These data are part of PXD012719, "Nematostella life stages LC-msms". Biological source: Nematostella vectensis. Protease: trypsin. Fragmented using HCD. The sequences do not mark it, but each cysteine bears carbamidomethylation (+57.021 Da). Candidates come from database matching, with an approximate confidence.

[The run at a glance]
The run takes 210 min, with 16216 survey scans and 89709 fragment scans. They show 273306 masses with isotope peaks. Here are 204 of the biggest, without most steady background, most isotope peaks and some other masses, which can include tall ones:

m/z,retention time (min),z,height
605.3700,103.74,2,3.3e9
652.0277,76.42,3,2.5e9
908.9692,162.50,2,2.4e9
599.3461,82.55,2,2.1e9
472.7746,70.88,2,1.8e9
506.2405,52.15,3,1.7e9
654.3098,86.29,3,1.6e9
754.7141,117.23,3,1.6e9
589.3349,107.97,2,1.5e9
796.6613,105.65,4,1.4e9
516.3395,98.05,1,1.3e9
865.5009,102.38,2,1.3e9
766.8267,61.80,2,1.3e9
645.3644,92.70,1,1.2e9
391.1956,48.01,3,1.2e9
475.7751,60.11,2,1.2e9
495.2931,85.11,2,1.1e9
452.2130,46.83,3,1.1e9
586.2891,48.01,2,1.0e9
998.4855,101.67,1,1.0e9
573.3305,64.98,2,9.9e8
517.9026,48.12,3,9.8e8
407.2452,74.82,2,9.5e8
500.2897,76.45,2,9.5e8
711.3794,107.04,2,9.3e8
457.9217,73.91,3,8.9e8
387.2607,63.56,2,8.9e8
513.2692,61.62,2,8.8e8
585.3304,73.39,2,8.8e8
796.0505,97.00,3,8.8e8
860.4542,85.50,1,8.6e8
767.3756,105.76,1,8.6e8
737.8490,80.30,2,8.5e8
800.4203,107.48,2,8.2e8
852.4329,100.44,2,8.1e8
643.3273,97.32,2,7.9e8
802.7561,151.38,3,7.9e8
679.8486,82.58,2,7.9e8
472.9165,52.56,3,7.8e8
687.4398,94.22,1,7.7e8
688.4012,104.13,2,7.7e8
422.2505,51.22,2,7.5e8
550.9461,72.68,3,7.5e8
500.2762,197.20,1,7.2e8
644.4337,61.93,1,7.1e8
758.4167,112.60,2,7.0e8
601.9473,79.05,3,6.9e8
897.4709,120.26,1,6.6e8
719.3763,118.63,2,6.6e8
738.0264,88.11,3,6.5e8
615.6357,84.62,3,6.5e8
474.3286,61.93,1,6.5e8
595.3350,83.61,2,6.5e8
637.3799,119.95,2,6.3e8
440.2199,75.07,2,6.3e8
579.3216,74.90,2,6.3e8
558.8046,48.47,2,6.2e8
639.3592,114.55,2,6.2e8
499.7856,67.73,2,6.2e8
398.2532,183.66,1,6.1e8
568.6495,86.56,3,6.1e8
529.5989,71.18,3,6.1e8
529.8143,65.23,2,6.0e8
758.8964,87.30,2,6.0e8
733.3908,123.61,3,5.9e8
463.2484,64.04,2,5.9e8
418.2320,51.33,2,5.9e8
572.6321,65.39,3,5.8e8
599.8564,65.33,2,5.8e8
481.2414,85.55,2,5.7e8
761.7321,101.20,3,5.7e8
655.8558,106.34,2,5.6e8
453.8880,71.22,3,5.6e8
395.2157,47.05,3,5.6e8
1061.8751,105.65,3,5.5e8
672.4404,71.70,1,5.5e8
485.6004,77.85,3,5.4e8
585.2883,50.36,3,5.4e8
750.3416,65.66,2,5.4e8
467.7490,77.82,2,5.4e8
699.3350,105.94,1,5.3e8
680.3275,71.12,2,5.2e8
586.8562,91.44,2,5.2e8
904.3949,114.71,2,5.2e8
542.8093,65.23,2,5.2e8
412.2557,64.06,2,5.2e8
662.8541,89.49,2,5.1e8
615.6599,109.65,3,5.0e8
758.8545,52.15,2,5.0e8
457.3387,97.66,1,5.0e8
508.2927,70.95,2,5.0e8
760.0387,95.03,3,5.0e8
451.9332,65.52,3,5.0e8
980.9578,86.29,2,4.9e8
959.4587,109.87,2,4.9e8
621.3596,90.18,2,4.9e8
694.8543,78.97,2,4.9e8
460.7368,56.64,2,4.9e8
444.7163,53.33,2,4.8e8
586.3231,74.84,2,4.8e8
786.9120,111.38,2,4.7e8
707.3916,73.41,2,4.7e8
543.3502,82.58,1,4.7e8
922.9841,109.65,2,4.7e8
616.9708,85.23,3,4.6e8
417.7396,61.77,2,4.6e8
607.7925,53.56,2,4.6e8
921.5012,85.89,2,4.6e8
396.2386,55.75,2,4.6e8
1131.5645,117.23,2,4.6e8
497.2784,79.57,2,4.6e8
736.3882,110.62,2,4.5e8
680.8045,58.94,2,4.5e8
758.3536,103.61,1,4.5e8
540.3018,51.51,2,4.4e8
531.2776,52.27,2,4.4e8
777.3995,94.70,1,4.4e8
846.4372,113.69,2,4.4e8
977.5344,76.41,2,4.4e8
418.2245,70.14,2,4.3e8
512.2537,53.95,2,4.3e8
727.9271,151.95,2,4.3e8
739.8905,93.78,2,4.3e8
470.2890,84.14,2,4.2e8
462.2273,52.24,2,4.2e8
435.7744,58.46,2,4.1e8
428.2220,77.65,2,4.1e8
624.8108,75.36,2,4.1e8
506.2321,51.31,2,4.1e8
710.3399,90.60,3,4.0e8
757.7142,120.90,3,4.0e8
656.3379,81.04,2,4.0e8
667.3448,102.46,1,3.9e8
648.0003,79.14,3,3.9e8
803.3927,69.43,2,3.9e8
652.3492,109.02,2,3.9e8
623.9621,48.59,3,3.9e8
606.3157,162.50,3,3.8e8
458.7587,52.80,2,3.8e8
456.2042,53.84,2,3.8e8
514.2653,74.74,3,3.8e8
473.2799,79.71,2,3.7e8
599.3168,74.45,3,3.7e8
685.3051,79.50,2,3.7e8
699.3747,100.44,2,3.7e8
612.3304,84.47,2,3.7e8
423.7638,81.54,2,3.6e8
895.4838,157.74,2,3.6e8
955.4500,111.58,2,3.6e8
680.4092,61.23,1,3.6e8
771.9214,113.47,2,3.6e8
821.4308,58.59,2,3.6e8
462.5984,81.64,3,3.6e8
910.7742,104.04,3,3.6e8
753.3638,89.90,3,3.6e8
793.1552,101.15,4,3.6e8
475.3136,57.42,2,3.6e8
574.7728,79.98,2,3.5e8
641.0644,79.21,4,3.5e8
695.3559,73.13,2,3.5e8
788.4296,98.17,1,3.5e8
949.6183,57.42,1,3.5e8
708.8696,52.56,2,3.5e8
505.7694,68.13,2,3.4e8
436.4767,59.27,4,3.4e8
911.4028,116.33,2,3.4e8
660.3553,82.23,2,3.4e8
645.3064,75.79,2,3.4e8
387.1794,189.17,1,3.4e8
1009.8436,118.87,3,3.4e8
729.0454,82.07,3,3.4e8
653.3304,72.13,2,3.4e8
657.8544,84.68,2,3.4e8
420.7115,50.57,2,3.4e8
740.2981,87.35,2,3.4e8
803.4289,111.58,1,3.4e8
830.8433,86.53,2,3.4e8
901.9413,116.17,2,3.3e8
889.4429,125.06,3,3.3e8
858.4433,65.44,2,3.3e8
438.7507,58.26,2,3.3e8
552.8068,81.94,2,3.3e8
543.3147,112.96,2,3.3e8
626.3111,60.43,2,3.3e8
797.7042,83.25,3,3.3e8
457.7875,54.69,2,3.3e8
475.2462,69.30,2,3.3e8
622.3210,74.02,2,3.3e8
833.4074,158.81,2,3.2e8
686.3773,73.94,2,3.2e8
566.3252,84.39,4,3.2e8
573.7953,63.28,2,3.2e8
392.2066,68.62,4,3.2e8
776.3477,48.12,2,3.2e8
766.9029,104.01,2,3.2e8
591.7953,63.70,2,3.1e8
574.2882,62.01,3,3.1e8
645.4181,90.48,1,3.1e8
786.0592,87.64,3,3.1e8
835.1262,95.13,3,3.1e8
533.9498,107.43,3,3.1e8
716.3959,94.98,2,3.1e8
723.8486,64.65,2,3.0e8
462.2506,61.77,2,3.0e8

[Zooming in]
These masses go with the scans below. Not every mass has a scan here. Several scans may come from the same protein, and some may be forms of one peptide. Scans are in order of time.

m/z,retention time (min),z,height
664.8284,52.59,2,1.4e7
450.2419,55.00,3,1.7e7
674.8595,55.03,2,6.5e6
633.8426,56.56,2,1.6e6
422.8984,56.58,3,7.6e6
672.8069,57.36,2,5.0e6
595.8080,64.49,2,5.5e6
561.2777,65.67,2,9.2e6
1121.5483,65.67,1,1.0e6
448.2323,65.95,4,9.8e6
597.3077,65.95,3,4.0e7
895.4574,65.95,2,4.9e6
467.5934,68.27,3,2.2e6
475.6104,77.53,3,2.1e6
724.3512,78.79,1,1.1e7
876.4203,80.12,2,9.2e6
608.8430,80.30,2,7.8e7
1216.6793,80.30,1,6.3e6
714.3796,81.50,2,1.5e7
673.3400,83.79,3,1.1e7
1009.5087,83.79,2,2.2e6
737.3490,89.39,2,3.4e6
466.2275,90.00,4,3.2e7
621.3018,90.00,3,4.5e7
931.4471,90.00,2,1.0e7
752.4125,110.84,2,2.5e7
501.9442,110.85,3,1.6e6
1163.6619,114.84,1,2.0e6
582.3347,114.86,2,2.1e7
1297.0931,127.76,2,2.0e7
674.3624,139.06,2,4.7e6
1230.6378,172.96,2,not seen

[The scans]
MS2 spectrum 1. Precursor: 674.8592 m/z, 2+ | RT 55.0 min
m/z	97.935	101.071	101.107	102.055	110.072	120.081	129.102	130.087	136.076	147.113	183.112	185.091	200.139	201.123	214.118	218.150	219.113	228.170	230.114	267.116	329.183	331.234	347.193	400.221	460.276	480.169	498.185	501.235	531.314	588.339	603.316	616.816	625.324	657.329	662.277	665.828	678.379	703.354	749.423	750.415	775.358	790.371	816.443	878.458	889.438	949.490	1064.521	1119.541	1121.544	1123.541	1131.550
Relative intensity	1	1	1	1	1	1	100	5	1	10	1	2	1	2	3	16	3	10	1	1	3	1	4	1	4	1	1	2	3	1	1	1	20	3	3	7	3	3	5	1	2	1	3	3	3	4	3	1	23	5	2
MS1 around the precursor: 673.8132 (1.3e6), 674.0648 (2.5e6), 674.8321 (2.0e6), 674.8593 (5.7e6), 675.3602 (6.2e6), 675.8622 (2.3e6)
Assignment: VKGDAEAFAIEAK, probability 99%
Protein: Band 7 domain-containing protein (NEMVEDRAFT_v1g160746, A7RMZ4)
Peaks accounted for:
147.113,y1
218.150,y2
347.193,y3
460.276,y4
531.314,y5
678.379,y6
749.423,y7
878.458,y8
949.490,y9
1064.521,y10
1121.544,y11
625.324,y12^2
228.170,b2
400.221,b4
889.438,b9
1131.550,b11
129.102,y1-H2O
130.087,y1-NH3
200.139,y2-H2O
201.123,y2-NH3
329.183,y3-H2O
616.816,y12-NH3^2
219.113,int. AF
101.107,imm. K
102.055,imm. E
120.081,imm. F

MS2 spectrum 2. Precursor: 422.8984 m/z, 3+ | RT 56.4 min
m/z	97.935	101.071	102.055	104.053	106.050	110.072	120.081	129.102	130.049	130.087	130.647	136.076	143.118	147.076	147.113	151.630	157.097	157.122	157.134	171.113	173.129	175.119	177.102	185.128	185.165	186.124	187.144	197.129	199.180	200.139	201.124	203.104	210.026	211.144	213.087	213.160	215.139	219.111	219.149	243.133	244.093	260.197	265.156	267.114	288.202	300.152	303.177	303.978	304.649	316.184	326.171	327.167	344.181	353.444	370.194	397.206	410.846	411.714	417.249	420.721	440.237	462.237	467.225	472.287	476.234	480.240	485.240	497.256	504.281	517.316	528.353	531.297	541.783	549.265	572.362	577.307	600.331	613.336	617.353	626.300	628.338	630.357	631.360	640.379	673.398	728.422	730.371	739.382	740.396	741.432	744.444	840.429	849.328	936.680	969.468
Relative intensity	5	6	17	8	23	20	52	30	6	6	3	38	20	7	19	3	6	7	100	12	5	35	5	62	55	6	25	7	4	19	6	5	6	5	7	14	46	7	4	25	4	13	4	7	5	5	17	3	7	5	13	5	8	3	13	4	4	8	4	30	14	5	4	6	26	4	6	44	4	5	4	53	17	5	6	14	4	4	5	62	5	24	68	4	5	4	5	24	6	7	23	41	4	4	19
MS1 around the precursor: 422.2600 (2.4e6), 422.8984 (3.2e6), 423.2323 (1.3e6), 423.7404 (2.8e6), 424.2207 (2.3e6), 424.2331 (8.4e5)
Assignment: IALETLEGHQR, probability 99%
Protein: Band 7 domain-containing protein (NEMVEDRAFT_v1g160746, A7RMZ4)
Peaks accounted for:
175.119,y1
303.177,y2
440.237,y3
497.256,y4
626.300,y5
739.382,y6
370.194,y6^2
840.429,y7
420.721,y7^2
969.468,y8
485.240,y8^2
541.783,y9^2
577.307,y10^2
185.128,b2
304.649,y5-H2O^2
411.714,y7-H2O^2
476.234,y8-H2O^2
157.134,a2
326.171,int. LET-H2O
344.181,int. LET
101.071,imm. Q
102.055,imm. E
110.072,imm. H

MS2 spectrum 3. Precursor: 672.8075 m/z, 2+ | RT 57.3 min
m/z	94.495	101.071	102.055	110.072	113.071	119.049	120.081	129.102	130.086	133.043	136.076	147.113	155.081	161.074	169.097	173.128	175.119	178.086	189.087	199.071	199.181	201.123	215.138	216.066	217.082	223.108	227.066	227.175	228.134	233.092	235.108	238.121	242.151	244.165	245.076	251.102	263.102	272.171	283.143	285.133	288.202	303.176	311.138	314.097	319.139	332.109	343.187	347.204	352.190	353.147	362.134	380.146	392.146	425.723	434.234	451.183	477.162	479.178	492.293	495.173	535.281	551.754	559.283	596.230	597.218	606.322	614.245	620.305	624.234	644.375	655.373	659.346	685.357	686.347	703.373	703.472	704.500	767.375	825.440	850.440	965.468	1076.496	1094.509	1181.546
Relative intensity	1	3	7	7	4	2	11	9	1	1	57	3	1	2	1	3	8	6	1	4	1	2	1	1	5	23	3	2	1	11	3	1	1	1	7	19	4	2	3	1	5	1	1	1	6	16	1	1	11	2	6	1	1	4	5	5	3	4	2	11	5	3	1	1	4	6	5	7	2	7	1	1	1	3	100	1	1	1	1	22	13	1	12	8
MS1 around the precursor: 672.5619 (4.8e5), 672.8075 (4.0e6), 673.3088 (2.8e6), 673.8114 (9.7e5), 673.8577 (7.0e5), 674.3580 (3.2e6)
Assignment: YSEDFPATSTAR, probability 99%
Protein: Calx-beta domain-containing protein (NEMVEDRAFT_v1g246781, A7SQL7)
Peaks accounted for:
175.119,y1
347.204,y3
434.234,y4
535.281,y5
606.322,y6
703.373,y7
352.190,y7^2
850.440,y8
425.723,y8^2
965.468,y9
1094.509,y10
1181.546,y11
251.102,b2
380.146,b3
495.173,b4
685.357,y7-H2O
686.347,y7-NH3
343.187,y7-H2O^2
1076.496,y10-H2O
233.092,b2-H2O
362.134,b3-H2O
477.162,b4-H2O
624.234,b5-H2O
223.108,a2
169.097,int. PA
189.087,int. TS
199.071,int. SE-H2O
217.082,int. SE
227.066,int. ED-H2O
235.108,int. DF-CO
245.076,int. ED
263.102,int. DF
314.097,int. SED-H2O
332.109,int. SED
392.146,int. EDF
479.178,int. SEDF
102.055,imm. E
120.081,imm. F
136.076,imm. Y

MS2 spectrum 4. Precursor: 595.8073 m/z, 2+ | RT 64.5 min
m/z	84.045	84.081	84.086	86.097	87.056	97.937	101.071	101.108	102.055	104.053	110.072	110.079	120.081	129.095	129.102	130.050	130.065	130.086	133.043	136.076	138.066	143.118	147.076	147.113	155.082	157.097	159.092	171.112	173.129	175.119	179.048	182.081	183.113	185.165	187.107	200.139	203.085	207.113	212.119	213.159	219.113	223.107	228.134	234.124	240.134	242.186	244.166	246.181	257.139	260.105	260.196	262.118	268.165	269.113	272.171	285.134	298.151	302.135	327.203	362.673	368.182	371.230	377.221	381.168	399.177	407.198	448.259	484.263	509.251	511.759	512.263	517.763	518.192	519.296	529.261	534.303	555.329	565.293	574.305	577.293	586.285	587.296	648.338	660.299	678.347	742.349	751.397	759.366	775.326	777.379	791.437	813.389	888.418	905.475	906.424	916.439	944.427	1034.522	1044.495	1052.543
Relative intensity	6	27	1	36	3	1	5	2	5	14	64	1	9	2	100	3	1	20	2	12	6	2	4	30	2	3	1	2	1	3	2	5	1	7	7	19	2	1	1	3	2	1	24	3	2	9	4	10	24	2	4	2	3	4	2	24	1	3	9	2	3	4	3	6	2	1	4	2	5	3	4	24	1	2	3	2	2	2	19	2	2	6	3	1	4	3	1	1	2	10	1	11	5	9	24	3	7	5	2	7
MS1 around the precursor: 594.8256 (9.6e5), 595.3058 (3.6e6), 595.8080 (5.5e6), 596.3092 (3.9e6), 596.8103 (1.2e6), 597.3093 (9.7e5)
Assignment: (+43.01)-IKEEEMQIK, probability 90%
Protein: Band 7 domain-containing protein (NEMVEDRAFT_v1g160746, A7RMZ4)
Peaks accounted for:
147.113,y1
260.196,y2
519.296,y4
648.338,y5
777.379,y6
906.424,y7
1034.522,y8
517.763,y8^2
157.097,b1
1044.495,b8
130.086,y1-NH3
242.186,y2-H2O
371.230,y3-NH3
759.366,y6-H2O
888.418,y7-H2O
509.251,y8-NH3^2
268.165,b2-NH3
129.102,a1
587.296,parent-NH3^2
518.192,int. EEMQ
84.045,imm. E-H2O
84.081,imm. K-NH3
86.097,imm. L/I
101.071,imm. Q
101.108,imm. K
102.055,imm. E
104.053,imm. M

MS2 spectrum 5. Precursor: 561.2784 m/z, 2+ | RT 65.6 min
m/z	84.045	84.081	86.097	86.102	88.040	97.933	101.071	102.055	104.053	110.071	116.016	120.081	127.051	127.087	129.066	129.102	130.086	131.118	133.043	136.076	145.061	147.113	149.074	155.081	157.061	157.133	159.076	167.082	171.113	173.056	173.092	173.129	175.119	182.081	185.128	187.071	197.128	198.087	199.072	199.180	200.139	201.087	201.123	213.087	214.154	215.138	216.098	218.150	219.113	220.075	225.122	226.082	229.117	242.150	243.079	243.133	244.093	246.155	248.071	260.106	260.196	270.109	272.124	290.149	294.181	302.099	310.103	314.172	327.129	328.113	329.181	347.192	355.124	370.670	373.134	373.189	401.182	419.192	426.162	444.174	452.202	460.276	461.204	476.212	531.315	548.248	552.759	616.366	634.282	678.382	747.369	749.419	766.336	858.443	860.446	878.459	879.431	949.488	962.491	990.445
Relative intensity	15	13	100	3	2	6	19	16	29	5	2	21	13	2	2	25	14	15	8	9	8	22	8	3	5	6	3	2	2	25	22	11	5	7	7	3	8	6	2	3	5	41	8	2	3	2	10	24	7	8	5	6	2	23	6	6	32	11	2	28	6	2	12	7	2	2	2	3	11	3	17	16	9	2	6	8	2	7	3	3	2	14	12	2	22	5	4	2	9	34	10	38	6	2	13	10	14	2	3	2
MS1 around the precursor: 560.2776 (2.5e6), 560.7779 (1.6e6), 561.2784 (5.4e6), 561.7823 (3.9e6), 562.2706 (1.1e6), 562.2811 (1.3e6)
Relative to scan 1, the neutral mass is about 227.16 Da lighter. The peaks in common include that scan's y1, y2, y3, y4, y5, y6, y7 and y8. Shifted by that mass: scan 1's b4 to 173.056 (b2 here).
Assignment: GDAEAFAIEAK, probability 99%
Protein: Band 7 domain-containing protein (NEMVEDRAFT_v1g160746, A7RMZ4)
Peaks accounted for:
147.113,y1
218.150,y2
347.192,y3
460.276,y4
531.315,y5
678.382,y6
749.419,y7
878.459,y8
173.056,b2
244.093,b3
373.134,b4
444.174,b5
129.102,y1-H2O
130.086,y1-NH3
200.139,y2-H2O
201.123,y2-NH3
329.181,y3-H2O
860.446,y8-H2O
226.082,b3-H2O
355.124,b4-H2O
426.162,b5-H2O
145.061,a2
216.098,a3
552.759,parent-NH3^2
157.133,int. AI-CO
159.076,int. DA-CO
173.092,int. AE-CO
185.128,int. AI
187.071,int. DA
201.087,int. AE
215.138,int. IE-CO
219.113,int. AF
225.122,int. IE-H2O
243.133,int. IE
272.124,int. AEA
290.149,int. AFA
314.172,int. AIE
419.192,int. AEAF
84.045,imm. E-H2O
84.081,imm. K-NH3
86.097,imm. L/I
88.040,imm. D
102.055,imm. E
120.081,imm. F

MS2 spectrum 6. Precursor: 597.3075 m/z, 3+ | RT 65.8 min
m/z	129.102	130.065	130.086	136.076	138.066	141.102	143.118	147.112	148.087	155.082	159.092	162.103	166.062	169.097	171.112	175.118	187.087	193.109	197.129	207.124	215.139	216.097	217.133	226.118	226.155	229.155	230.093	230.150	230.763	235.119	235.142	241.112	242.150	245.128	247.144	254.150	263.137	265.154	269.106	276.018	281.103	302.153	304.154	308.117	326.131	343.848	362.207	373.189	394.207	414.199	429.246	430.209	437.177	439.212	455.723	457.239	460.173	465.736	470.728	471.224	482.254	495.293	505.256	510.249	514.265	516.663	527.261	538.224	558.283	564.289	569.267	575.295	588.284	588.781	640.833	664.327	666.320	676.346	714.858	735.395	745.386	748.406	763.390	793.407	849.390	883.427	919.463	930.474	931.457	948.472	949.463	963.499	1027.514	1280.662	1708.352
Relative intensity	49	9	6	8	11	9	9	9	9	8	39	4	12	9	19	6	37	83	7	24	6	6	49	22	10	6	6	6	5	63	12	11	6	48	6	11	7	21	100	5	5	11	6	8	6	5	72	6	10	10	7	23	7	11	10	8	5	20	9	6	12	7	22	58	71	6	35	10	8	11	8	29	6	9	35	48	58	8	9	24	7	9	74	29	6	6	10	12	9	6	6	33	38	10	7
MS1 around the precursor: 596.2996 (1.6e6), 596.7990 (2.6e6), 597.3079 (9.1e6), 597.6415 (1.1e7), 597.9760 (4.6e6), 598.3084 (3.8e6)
Assignment: HMGLAPGVPHSDTKPFV, probability 99%
Protein: Large ribosomal subunit protein uL15/eL18 domain-containing protein (NEMVEDRAFT_v1g236404, A7RJH9)
Peaks accounted for:
265.154,y2
362.207,y3
793.407,y7
930.474,y8
465.736,y8^2
1027.514,y9
514.265,y9^2
1280.662,y12
640.833,y12^2
676.346,y13^2
269.106,b2
326.131,b3
439.212,b4
510.249,b5
304.154,b6^2
664.327,b7
763.390,b8
714.858,b14^2
247.144,y2-H2O
505.256,y9-H2O^2
308.117,b3-H2O
745.386,b8-H2O
241.112,a2
482.254,a5
735.395,a8
226.118,int. APG
242.150,int. GLA
254.150,int. PGV
302.153,int. MGL
373.189,int. MGLA
437.177,int. PHSD
538.224,int. PHSDT
575.295,int. PGVPHS
666.320,int. PHSDTK

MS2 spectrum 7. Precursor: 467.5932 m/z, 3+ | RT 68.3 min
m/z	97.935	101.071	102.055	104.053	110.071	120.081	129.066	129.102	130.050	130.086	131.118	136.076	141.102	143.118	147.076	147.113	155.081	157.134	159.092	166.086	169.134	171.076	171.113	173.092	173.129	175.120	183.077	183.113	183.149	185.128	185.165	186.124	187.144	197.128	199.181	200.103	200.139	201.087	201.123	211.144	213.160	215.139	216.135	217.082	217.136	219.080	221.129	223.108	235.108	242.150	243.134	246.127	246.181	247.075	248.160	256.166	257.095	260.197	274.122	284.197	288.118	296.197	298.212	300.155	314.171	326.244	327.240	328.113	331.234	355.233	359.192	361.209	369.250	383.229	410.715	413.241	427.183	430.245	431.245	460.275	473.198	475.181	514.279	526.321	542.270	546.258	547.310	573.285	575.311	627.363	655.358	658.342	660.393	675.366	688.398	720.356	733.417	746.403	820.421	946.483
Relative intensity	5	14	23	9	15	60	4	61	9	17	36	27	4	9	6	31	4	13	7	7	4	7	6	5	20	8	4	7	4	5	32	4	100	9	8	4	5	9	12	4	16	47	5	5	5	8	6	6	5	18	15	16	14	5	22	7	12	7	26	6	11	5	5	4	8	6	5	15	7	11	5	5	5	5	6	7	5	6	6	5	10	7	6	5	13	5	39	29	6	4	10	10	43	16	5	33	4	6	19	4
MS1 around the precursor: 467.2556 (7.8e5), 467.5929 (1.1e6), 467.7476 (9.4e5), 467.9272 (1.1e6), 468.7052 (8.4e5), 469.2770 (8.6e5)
Assignment: VILEAEAQSEAIK, probability 99%
Protein: Band 7 domain-containing protein (NEMVEDRAFT_v1g160746, A7RMZ4)
Peaks accounted for:
147.113,y1
260.197,y2
331.234,y3
460.275,y4
547.310,y5
675.366,y6
746.403,y7
946.483,y9
213.160,b2
326.244,b3
526.321,b5
129.102,y1-H2O
130.086,y1-NH3
658.342,y6-NH3
185.165,a2
101.071,imm. Q
102.055,imm. E

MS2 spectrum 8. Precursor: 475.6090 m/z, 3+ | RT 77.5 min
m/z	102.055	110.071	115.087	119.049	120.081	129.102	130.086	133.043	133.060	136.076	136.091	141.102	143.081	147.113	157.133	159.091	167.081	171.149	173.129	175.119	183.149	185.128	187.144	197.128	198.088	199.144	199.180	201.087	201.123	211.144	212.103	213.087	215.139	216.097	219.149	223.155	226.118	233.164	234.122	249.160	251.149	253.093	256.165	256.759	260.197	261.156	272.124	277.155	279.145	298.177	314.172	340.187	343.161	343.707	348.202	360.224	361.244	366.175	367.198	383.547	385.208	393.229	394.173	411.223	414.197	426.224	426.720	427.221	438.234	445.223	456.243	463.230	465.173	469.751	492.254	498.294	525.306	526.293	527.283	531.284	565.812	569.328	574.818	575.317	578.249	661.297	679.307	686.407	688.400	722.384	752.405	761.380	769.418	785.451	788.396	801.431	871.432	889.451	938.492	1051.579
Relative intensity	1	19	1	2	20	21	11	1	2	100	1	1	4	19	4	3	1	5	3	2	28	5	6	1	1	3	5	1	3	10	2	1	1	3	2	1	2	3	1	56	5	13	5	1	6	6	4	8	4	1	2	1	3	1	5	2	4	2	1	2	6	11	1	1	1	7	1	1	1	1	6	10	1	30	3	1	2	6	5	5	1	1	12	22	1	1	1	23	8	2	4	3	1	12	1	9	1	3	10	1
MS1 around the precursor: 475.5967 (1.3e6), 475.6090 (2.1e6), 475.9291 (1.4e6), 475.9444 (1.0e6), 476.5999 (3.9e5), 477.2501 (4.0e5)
Assignment: IAAEIAAPLSQVNK, probability 99%
Protein: Band 7 domain-containing protein (NEMVEDRAFT_v1g160746, A7RMZ4)
Peaks accounted for:
147.113,y1
261.156,y2
360.224,y3
575.317,y5
688.400,y6
785.451,y7
393.229,y7^2
185.128,b2
256.165,b3
385.208,b4
498.294,b5
569.328,b6
129.102,y1-H2O
130.086,y1-NH3
367.198,b4-H2O
157.133,a2
102.055,imm. E

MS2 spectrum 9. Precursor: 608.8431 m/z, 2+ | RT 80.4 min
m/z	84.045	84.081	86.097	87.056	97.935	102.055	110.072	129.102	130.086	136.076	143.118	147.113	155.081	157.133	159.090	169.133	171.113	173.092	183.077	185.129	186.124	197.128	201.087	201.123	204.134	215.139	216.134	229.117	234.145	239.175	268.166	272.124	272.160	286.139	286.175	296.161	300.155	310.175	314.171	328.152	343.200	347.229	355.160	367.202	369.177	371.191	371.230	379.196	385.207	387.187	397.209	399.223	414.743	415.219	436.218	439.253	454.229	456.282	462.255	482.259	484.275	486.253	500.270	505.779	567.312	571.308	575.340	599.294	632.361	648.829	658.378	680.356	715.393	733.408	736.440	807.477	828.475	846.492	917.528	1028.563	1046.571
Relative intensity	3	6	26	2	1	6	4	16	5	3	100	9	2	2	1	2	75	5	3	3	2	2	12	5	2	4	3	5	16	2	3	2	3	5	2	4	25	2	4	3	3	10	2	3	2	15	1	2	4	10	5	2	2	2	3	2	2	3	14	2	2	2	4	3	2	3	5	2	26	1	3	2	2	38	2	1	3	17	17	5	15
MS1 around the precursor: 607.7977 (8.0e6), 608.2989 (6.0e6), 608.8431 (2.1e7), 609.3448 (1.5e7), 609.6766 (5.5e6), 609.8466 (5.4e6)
Assignment: AVEALTGIDISK, probability 99%
Protein: Band 7 domain-containing protein (NEMVEDRAFT_v1g160746, A7RMZ4)
Peaks accounted for:
147.113,y1
234.145,y2
347.229,y3
462.255,y4
575.340,y5
632.361,y6
733.408,y7
846.492,y8
917.528,y9
1046.571,y10
171.113,b2
300.155,b3
371.191,b4
484.275,b5
129.102,y1-H2O
130.086,y1-NH3
216.134,y2-H2O
715.393,y7-H2O
828.475,y8-H2O
414.743,y8-H2O^2
1028.563,y10-H2O
567.312,b6-H2O
143.118,a2
272.160,a3
343.200,a4
456.282,a5
157.133,int. AL-CO
173.092,int. EA-CO
183.077,int. EA-H2O
185.129,int. AL
197.128,int. LT-H2O
201.087,int. EA
201.123,int. IS
215.139,int. LT
229.117,int. VE
268.166,int. ALT-H2O
286.139,int. GID
286.175,int. ALT
296.161,int. EAL-H2O
314.171,int. EAL
387.187,int. TGID
399.223,int. GIDI
415.219,int. EALT
84.045,imm. E-H2O
84.081,imm. K-NH3
86.097,imm. L/I
102.055,imm. E

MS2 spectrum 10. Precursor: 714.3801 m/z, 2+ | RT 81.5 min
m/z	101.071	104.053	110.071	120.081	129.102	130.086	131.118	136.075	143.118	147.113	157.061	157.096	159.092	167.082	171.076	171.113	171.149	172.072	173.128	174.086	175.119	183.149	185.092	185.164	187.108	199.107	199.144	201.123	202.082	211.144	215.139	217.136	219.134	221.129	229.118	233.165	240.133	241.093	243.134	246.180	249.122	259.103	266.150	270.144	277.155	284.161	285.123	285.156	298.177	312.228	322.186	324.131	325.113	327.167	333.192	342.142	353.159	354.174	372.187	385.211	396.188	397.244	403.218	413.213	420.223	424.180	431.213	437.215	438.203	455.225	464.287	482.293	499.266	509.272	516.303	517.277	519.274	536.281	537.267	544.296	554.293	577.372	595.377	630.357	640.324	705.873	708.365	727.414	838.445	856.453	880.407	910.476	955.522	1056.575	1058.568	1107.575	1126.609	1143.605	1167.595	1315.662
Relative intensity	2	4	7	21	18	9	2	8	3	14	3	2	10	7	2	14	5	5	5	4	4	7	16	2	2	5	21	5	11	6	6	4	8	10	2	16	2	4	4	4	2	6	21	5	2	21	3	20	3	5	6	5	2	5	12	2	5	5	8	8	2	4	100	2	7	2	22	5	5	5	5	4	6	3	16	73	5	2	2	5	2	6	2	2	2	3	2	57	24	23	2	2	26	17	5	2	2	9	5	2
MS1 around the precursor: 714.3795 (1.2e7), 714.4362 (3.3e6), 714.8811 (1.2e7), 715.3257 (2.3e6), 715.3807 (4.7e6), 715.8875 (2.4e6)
Assignment: LGNSTVEPLPSWK, probability 99%
Protein: Calx-beta domain-containing protein (NEMVEDRAFT_v1g246781, A7SQL7)
Peaks accounted for:
147.113,y1
333.192,y2
420.223,y3
517.277,y4
630.357,y5
727.414,y6
856.453,y7
955.522,y8
1056.575,y9
1143.605,y10
171.113,b2
285.156,b3
372.187,b4
129.102,y1-H2O
130.086,y1-NH3
499.266,y4-H2O
838.445,y7-H2O
354.174,b4-H2O
455.225,b5-H2O
554.293,b6-H2O
143.118,a2
705.873,parent-NH3^2
241.093,int. GNS-H2O
259.103,int. GNS
298.177,int. LPS
159.092,imm. W

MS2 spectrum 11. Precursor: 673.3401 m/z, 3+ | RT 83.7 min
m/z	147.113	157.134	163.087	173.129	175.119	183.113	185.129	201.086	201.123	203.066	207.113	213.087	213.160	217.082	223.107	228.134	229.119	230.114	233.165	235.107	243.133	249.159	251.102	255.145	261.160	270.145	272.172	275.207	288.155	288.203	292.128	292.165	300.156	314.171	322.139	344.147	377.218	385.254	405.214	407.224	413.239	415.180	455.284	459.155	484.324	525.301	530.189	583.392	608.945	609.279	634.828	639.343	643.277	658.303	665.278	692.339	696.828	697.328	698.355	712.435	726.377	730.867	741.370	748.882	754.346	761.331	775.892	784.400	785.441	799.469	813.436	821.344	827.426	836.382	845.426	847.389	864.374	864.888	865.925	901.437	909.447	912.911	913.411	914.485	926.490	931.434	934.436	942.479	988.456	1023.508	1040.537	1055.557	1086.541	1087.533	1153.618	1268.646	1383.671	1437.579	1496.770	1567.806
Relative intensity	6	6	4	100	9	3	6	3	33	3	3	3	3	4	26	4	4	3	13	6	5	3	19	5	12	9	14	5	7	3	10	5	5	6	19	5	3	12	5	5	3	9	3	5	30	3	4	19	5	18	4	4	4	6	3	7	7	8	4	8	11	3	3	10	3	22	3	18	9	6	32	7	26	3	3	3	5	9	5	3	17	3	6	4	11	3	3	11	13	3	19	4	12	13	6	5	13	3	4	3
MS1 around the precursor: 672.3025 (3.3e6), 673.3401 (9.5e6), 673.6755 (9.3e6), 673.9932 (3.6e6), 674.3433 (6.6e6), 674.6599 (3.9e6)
Assignment: SLSYALDDLNVTSNSYKK, probability 99%
Protein: Calx-beta domain-containing protein (NEMVEDRAFT_v1g246781, A7SQL7)
Peaks accounted for:
147.113,y1
275.207,y2
525.301,y4
639.343,y5
726.377,y6
827.426,y7
926.490,y8
1040.537,y9
1153.618,y10
1268.646,y11
634.828,y11^2
1383.671,y12
692.339,y12^2
1496.770,y13
748.882,y13^2
1567.806,y14
784.400,y14^2
865.925,y15^2
909.447,y16^2
201.123,b2
288.155,b3
405.214,y7-H2O^2
1023.508,y9-NH3
775.892,y14-NH3^2
183.113,b2-H2O
270.145,b3-H2O
847.389,b8-H2O
173.129,a2
300.156,int. ALD
322.139,int. SYA
344.147,int. LDD
415.180,int. ALDD
Further peaks fit a co-eluting peptide: YKPMDDAIGDDSEVVIPR (3+, m/z 673.99): y1 175.119, y2 272.172, b2 292.165, y3 385.254, y4 484.324, y5 583.392, y6 712.435, y7 799.469, b7 821.344, b8 934.436, y10 1086.541, b13 1437.579

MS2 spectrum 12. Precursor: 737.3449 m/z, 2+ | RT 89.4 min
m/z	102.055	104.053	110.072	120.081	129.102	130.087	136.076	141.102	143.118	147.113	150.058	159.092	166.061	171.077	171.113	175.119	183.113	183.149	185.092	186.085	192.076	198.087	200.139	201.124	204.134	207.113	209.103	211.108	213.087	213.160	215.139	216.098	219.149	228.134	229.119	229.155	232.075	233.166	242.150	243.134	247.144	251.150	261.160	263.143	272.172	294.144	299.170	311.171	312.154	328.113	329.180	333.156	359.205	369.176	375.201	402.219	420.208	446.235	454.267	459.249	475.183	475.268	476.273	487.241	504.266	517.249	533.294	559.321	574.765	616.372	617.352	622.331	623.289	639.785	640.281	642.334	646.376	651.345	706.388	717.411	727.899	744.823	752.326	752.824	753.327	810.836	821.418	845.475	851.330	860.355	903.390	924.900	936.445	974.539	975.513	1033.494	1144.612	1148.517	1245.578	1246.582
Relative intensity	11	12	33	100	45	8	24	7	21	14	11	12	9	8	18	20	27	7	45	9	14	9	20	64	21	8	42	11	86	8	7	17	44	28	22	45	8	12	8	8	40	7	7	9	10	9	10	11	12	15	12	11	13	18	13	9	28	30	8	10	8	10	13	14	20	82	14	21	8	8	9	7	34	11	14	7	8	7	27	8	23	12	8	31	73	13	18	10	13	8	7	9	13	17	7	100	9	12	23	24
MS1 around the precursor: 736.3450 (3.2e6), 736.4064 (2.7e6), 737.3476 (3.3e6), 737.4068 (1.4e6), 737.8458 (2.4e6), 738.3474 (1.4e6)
Assignment: EVPDPDDFISSPR, probability 99%
Protein: Calx-beta domain-containing protein (NEMVEDRAFT_v1g246781, A7SQL7)
Peaks accounted for:
175.119,y1
272.172,y2
359.205,y3
446.235,y4
559.321,y5
706.388,y6
821.418,y7
936.445,y8
1033.494,y9
517.249,y9^2
1148.517,y10
574.765,y10^2
1245.578,y11
623.289,y11^2
229.119,b2
211.108,b2-H2O
102.055,a1
201.124,a2
312.154,int. VPD
328.113,int. DPD
475.183,int. PDDF
120.081,imm. F
1246.582,y11 M+1

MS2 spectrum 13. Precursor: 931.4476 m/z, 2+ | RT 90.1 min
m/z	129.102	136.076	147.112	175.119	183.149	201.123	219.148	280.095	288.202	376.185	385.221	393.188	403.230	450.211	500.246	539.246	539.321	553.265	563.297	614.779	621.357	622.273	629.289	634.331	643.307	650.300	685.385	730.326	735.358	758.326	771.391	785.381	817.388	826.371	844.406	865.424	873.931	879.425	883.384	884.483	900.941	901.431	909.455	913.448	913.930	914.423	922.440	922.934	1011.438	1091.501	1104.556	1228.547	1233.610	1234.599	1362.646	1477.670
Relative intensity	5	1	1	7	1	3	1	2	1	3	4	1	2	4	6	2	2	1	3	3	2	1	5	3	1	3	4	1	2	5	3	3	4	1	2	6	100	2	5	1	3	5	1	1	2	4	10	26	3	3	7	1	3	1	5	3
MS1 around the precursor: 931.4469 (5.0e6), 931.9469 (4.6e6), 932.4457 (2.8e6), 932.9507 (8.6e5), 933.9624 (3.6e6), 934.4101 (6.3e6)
Assignment: DIRDEEGYLHALGMSR, probability 99%
Protein: Band 7 domain-containing protein (NEMVEDRAFT_v1g160746, A7RMZ4)
Peaks accounted for:
175.119,y1
393.188,y3
450.211,y4
563.297,y5
634.331,y6
771.391,y7
884.483,y8
1104.556,y10
1233.610,y11
1362.646,y12
1477.670,y13
817.388,y14^2
873.931,y15^2
385.221,b3
500.246,b4
629.289,b5
758.326,b6
1091.501,b9
1228.547,b10
614.779,b10^2
650.300,b11^2
735.358,b13^2
730.326,y13-H2O^2
865.424,y15-NH3^2
201.123,a2
922.440,parent-H2O^2
922.934,parent-NH3^2
136.076,imm. Y

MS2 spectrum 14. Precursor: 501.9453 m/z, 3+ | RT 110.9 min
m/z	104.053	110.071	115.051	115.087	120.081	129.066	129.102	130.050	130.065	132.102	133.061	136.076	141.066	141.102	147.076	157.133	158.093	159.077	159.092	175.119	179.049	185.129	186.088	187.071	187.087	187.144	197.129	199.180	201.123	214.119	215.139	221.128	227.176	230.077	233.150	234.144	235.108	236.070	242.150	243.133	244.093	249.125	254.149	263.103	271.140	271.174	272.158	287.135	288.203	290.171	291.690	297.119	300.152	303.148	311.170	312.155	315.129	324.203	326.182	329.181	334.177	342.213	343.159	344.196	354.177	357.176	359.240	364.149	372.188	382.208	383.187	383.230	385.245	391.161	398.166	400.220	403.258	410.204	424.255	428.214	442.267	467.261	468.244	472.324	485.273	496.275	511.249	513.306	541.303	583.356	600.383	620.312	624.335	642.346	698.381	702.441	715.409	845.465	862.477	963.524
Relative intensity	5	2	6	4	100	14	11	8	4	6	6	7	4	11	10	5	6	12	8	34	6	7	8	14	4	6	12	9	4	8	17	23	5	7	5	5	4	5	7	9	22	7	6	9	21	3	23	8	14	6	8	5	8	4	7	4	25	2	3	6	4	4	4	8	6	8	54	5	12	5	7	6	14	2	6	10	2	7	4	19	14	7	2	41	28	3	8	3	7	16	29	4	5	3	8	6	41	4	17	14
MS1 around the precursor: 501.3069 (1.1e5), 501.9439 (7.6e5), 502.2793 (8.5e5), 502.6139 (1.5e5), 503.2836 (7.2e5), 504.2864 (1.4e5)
Assignment: AGGEILTFDQLALR, probability 99%
Protein: Large ribosomal subunit protein uL15/eL18 domain-containing protein (NEMVEDRAFT_v1g236404, A7RJH9)
Peaks accounted for:
175.119,y1
288.203,y2
359.240,y3
472.324,y4
600.383,y5
715.409,y6
862.477,y7
963.524,y8
129.066,b2
186.088,b3
315.129,b4
428.214,b5
541.303,b6
642.346,b7
271.174,y2-NH3
342.213,y3-NH3
583.356,y5-NH3
698.381,y6-NH3
297.119,b4-H2O
410.204,b5-H2O
624.335,b7-H2O
158.093,a3
287.135,a4
400.220,a5
513.306,a6
115.051,int. GG
157.133,int. LA-CO
159.077,int. GE-CO
185.129,int. LA
187.071,int. GE
187.144,int. LT-CO
197.129,int. LT-H2O
199.180,int. IL-CO
215.139,int. LT
221.128,int. TF-CO
227.176,int. IL
235.108,int. FD-CO
242.150,int. QL
243.133,int. EI
244.093,int. DQ
249.125,int. TF
263.103,int. FD
357.176,int. DQL
364.149,int. TFD
391.161,int. FDQ
120.081,imm. F

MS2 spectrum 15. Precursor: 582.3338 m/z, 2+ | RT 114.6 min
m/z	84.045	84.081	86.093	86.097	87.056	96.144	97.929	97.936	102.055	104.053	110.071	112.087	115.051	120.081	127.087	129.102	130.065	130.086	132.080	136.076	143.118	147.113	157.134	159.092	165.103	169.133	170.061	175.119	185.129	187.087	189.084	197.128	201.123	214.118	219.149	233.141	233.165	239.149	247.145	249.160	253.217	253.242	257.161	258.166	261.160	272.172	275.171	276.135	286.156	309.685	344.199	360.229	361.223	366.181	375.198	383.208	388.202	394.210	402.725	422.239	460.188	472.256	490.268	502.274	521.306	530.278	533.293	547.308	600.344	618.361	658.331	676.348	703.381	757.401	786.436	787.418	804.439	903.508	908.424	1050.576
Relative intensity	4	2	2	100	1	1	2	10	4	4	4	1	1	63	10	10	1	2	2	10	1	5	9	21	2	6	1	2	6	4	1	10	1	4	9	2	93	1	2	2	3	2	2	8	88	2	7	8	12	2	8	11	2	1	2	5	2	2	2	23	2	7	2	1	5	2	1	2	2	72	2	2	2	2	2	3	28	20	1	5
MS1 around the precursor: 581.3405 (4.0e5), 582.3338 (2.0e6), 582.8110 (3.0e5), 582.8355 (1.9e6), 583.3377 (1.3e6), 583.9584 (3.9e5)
Assignment: IFVWPVFQK, probability 99%
Protein: Band 7 domain-containing protein (NEMVEDRAFT_v1g160746, A7RMZ4)
Peaks accounted for:
147.113,y1
275.171,y2
422.239,y3
521.306,y4
618.361,y5
309.685,y5^2
804.439,y6
402.725,y6^2
903.508,y7
1050.576,y8
261.160,b2
360.229,b3
129.102,y1-H2O
130.086,y1-NH3
257.161,y2-H2O
787.418,y6-NH3
394.210,y6-NH3^2
233.165,a2
169.133,int. PV-CO
197.128,int. PV
219.149,int. FV-CO
247.145,int. FV
276.135,int. FQ
286.156,int. VW
344.199,int. PVF
383.208,int. VWP
472.256,int. PVFQ
530.278,int. FVWP
84.045,imm. Q-NH3
84.081,imm. K-NH3
86.097,imm. L/I
120.081,imm. F
159.092,imm. W

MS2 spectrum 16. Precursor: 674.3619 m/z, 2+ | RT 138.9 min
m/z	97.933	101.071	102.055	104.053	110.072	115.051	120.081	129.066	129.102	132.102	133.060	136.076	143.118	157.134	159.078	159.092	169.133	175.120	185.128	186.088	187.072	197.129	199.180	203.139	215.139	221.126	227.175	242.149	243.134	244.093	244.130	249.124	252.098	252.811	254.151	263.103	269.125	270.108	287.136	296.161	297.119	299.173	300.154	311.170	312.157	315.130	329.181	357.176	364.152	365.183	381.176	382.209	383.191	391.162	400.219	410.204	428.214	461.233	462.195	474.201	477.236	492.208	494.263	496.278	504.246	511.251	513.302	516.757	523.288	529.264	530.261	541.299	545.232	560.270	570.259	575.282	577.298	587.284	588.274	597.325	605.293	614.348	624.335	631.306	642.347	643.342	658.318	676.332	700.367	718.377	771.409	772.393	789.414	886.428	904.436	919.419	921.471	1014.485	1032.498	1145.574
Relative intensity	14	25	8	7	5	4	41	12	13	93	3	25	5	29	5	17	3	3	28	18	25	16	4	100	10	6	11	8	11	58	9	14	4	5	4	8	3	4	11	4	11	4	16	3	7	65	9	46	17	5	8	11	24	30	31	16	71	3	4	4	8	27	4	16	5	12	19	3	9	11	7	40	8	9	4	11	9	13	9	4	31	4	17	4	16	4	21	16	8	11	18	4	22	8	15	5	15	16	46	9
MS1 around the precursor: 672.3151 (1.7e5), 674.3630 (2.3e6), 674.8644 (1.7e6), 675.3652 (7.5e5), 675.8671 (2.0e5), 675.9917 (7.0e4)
Against scan 14, the neutral mass is about 156.10 Da lighter. Recurring here: that scan's b2, b3, b4, b5, b6 and b7. Moved by the same mass: that scan's y2 to 132.102 (y1 here), y3 to 203.139 (y2 here).
Assignment: AGGEILTFDQLAL, probability 99%
Protein: Large ribosomal subunit protein uL15/eL18 domain-containing protein (NEMVEDRAFT_v1g236404, A7RJH9)
Peaks accounted for:
132.102,y1
203.139,y2
129.066,b2
186.088,b3
315.130,b4
428.214,b5
541.299,b6
642.347,b7
789.414,b8
904.436,b9
1032.498,b10
1145.574,b11
185.128,y2-H2O
297.119,b4-H2O
410.204,b5-H2O
523.288,b6-H2O
624.335,b7-H2O
771.409,b8-H2O
886.428,b9-H2O
1014.485,b10-H2O
101.071,a2
287.136,a4
400.219,a5
513.302,a6
614.348,a7
115.051,int. GG
187.072,int. GE
197.129,int. LT-H2O
199.180,int. IL-CO
215.139,int. LT
227.175,int. IL
242.149,int. QL
243.134,int. EI
244.093,int. DQ
249.124,int. TF
263.103,int. FD
300.154,int. GEI
357.176,int. DQL
364.152,int. TFD
391.162,int. FDQ
477.236,int. LTFD
492.208,int. TFDQ
504.246,int. FDQL
102.055,imm. E
120.081,imm. F

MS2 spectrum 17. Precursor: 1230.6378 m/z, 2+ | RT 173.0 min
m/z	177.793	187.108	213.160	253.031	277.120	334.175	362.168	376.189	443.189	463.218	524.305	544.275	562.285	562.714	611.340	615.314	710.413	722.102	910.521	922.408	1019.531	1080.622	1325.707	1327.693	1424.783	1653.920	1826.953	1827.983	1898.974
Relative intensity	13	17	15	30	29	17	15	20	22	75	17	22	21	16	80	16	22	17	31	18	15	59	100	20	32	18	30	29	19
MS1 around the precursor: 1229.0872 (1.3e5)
Assignment: SVFEVASSDLVNMGISIVSYTIK isolated at M+1, probability 99%
Protein: Band 7 domain-containing protein (NEMVEDRAFT_v1g160746, A7RMZ4)
Peaks accounted for:
524.305,y4
611.340,y5
710.413,y6
910.521,y8
1080.622,y10
1325.707,y12
1424.783,y13
1826.953,y17
187.108,b2
334.175,b3
463.218,b4
562.285,b5
922.408,b9
544.275,b5-H2O
615.314,b6-H2O
213.160,int. LV
277.120,int. FE

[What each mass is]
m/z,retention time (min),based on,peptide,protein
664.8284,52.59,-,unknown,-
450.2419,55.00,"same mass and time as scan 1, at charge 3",VKGDAEAFAIEAK,Band 7 domain-containing protein (A7RMZ4)
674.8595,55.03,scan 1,VKGDAEAFAIEAK,Band 7 domain-containing protein (A7RMZ4)
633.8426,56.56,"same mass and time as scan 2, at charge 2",IALETLEGHQR,Band 7 domain-containing protein (A7RMZ4)
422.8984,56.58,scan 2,IALETLEGHQR,Band 7 domain-containing protein (A7RMZ4)
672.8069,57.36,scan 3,YSEDFPATSTAR,Calx-beta domain-containing protein (A7SQL7)
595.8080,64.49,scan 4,(+43.01)-IKEEEMQIK,Band 7 domain-containing protein (A7RMZ4)
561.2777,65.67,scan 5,GDAEAFAIEAK,Band 7 domain-containing protein (A7RMZ4)
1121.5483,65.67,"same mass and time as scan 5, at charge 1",GDAEAFAIEAK,Band 7 domain-containing protein (A7RMZ4)
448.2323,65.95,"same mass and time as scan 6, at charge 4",HMGLAPGVPHSDTKPFV,Large ribosomal subunit protein uL15/eL18 domain-containing protein (A7RJH9)
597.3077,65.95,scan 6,HMGLAPGVPHSDTKPFV,Large ribosomal subunit protein uL15/eL18 domain-containing protein (A7RJH9)
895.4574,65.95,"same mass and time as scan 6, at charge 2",HMGLAPGVPHSDTKPFV,Large ribosomal subunit protein uL15/eL18 domain-containing protein (A7RJH9)
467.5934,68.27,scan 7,VILEAEAQSEAIK,Band 7 domain-containing protein (A7RMZ4)
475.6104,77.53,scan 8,IAAEIAAPLSQVNK,Band 7 domain-containing protein (A7RMZ4)
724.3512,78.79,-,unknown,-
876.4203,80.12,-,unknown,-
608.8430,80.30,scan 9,AVEALTGIDISK,Band 7 domain-containing protein (A7RMZ4)
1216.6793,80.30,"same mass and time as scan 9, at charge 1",AVEALTGIDISK,Band 7 domain-containing protein (A7RMZ4)
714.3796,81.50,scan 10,LGNSTVEPLPSWK,Calx-beta domain-containing protein (A7SQL7)
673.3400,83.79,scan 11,SLSYALDDLNVTSNSYKK,Calx-beta domain-containing protein (A7SQL7)
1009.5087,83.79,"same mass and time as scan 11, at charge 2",SLSYALDDLNVTSNSYKK,Calx-beta domain-containing protein (A7SQL7)
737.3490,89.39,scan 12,EVPDPDDFISSPR,Calx-beta domain-containing protein (A7SQL7)
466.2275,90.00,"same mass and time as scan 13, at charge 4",DIRDEEGYLHALGMSR,Band 7 domain-containing protein (A7RMZ4)
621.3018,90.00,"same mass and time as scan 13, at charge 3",DIRDEEGYLHALGMSR,Band 7 domain-containing protein (A7RMZ4)
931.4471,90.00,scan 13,DIRDEEGYLHALGMSR,Band 7 domain-containing protein (A7RMZ4)
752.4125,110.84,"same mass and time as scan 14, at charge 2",AGGEILTFDQLALR,Large ribosomal subunit protein uL15/eL18 domain-containing protein (A7RJH9)
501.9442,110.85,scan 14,AGGEILTFDQLALR,Large ribosomal subunit protein uL15/eL18 domain-containing protein (A7RJH9)
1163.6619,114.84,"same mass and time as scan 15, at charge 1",IFVWPVFQK,Band 7 domain-containing protein (A7RMZ4)
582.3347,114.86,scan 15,IFVWPVFQK,Band 7 domain-containing protein (A7RMZ4)
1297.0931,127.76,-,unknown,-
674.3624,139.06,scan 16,AGGEILTFDQLAL,Large ribosomal subunit protein uL15/eL18 domain-containing protein (A7RJH9)
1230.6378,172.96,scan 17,SVFEVASSDLVNMGISIVSYTIK isolated at M+1,Band 7 domain-containing protein (A7RMZ4)

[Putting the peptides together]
- Scans 1, 2, 4, 5, 7, 8, 9, 13, 15 and 17: 10 peptides of Band 7 domain-containing protein (NEMVEDRAFT_v1g160746, A7RMZ4). These scans cover residues 31-39, 101-111, 132-170, 251-259, 307-332, 366-379 and 409-420 of its 428 residues.
- Scans 3, 10, 11 and 12: 4 peptides of Calx-beta domain-containing protein (NEMVEDRAFT_v1g246781, A7SQL7). These scans cover residues 341-353, 370-394 and 420-437 of its 518 residues.
- Scans 6, 14 and 16: 3 peptides of Large ribosomal subunit protein uL15/eL18 domain-containing protein (NEMVEDRAFT_v1g236404, A7RJH9). These scans cover residues 116-129 and 151-167 of its 188 residues.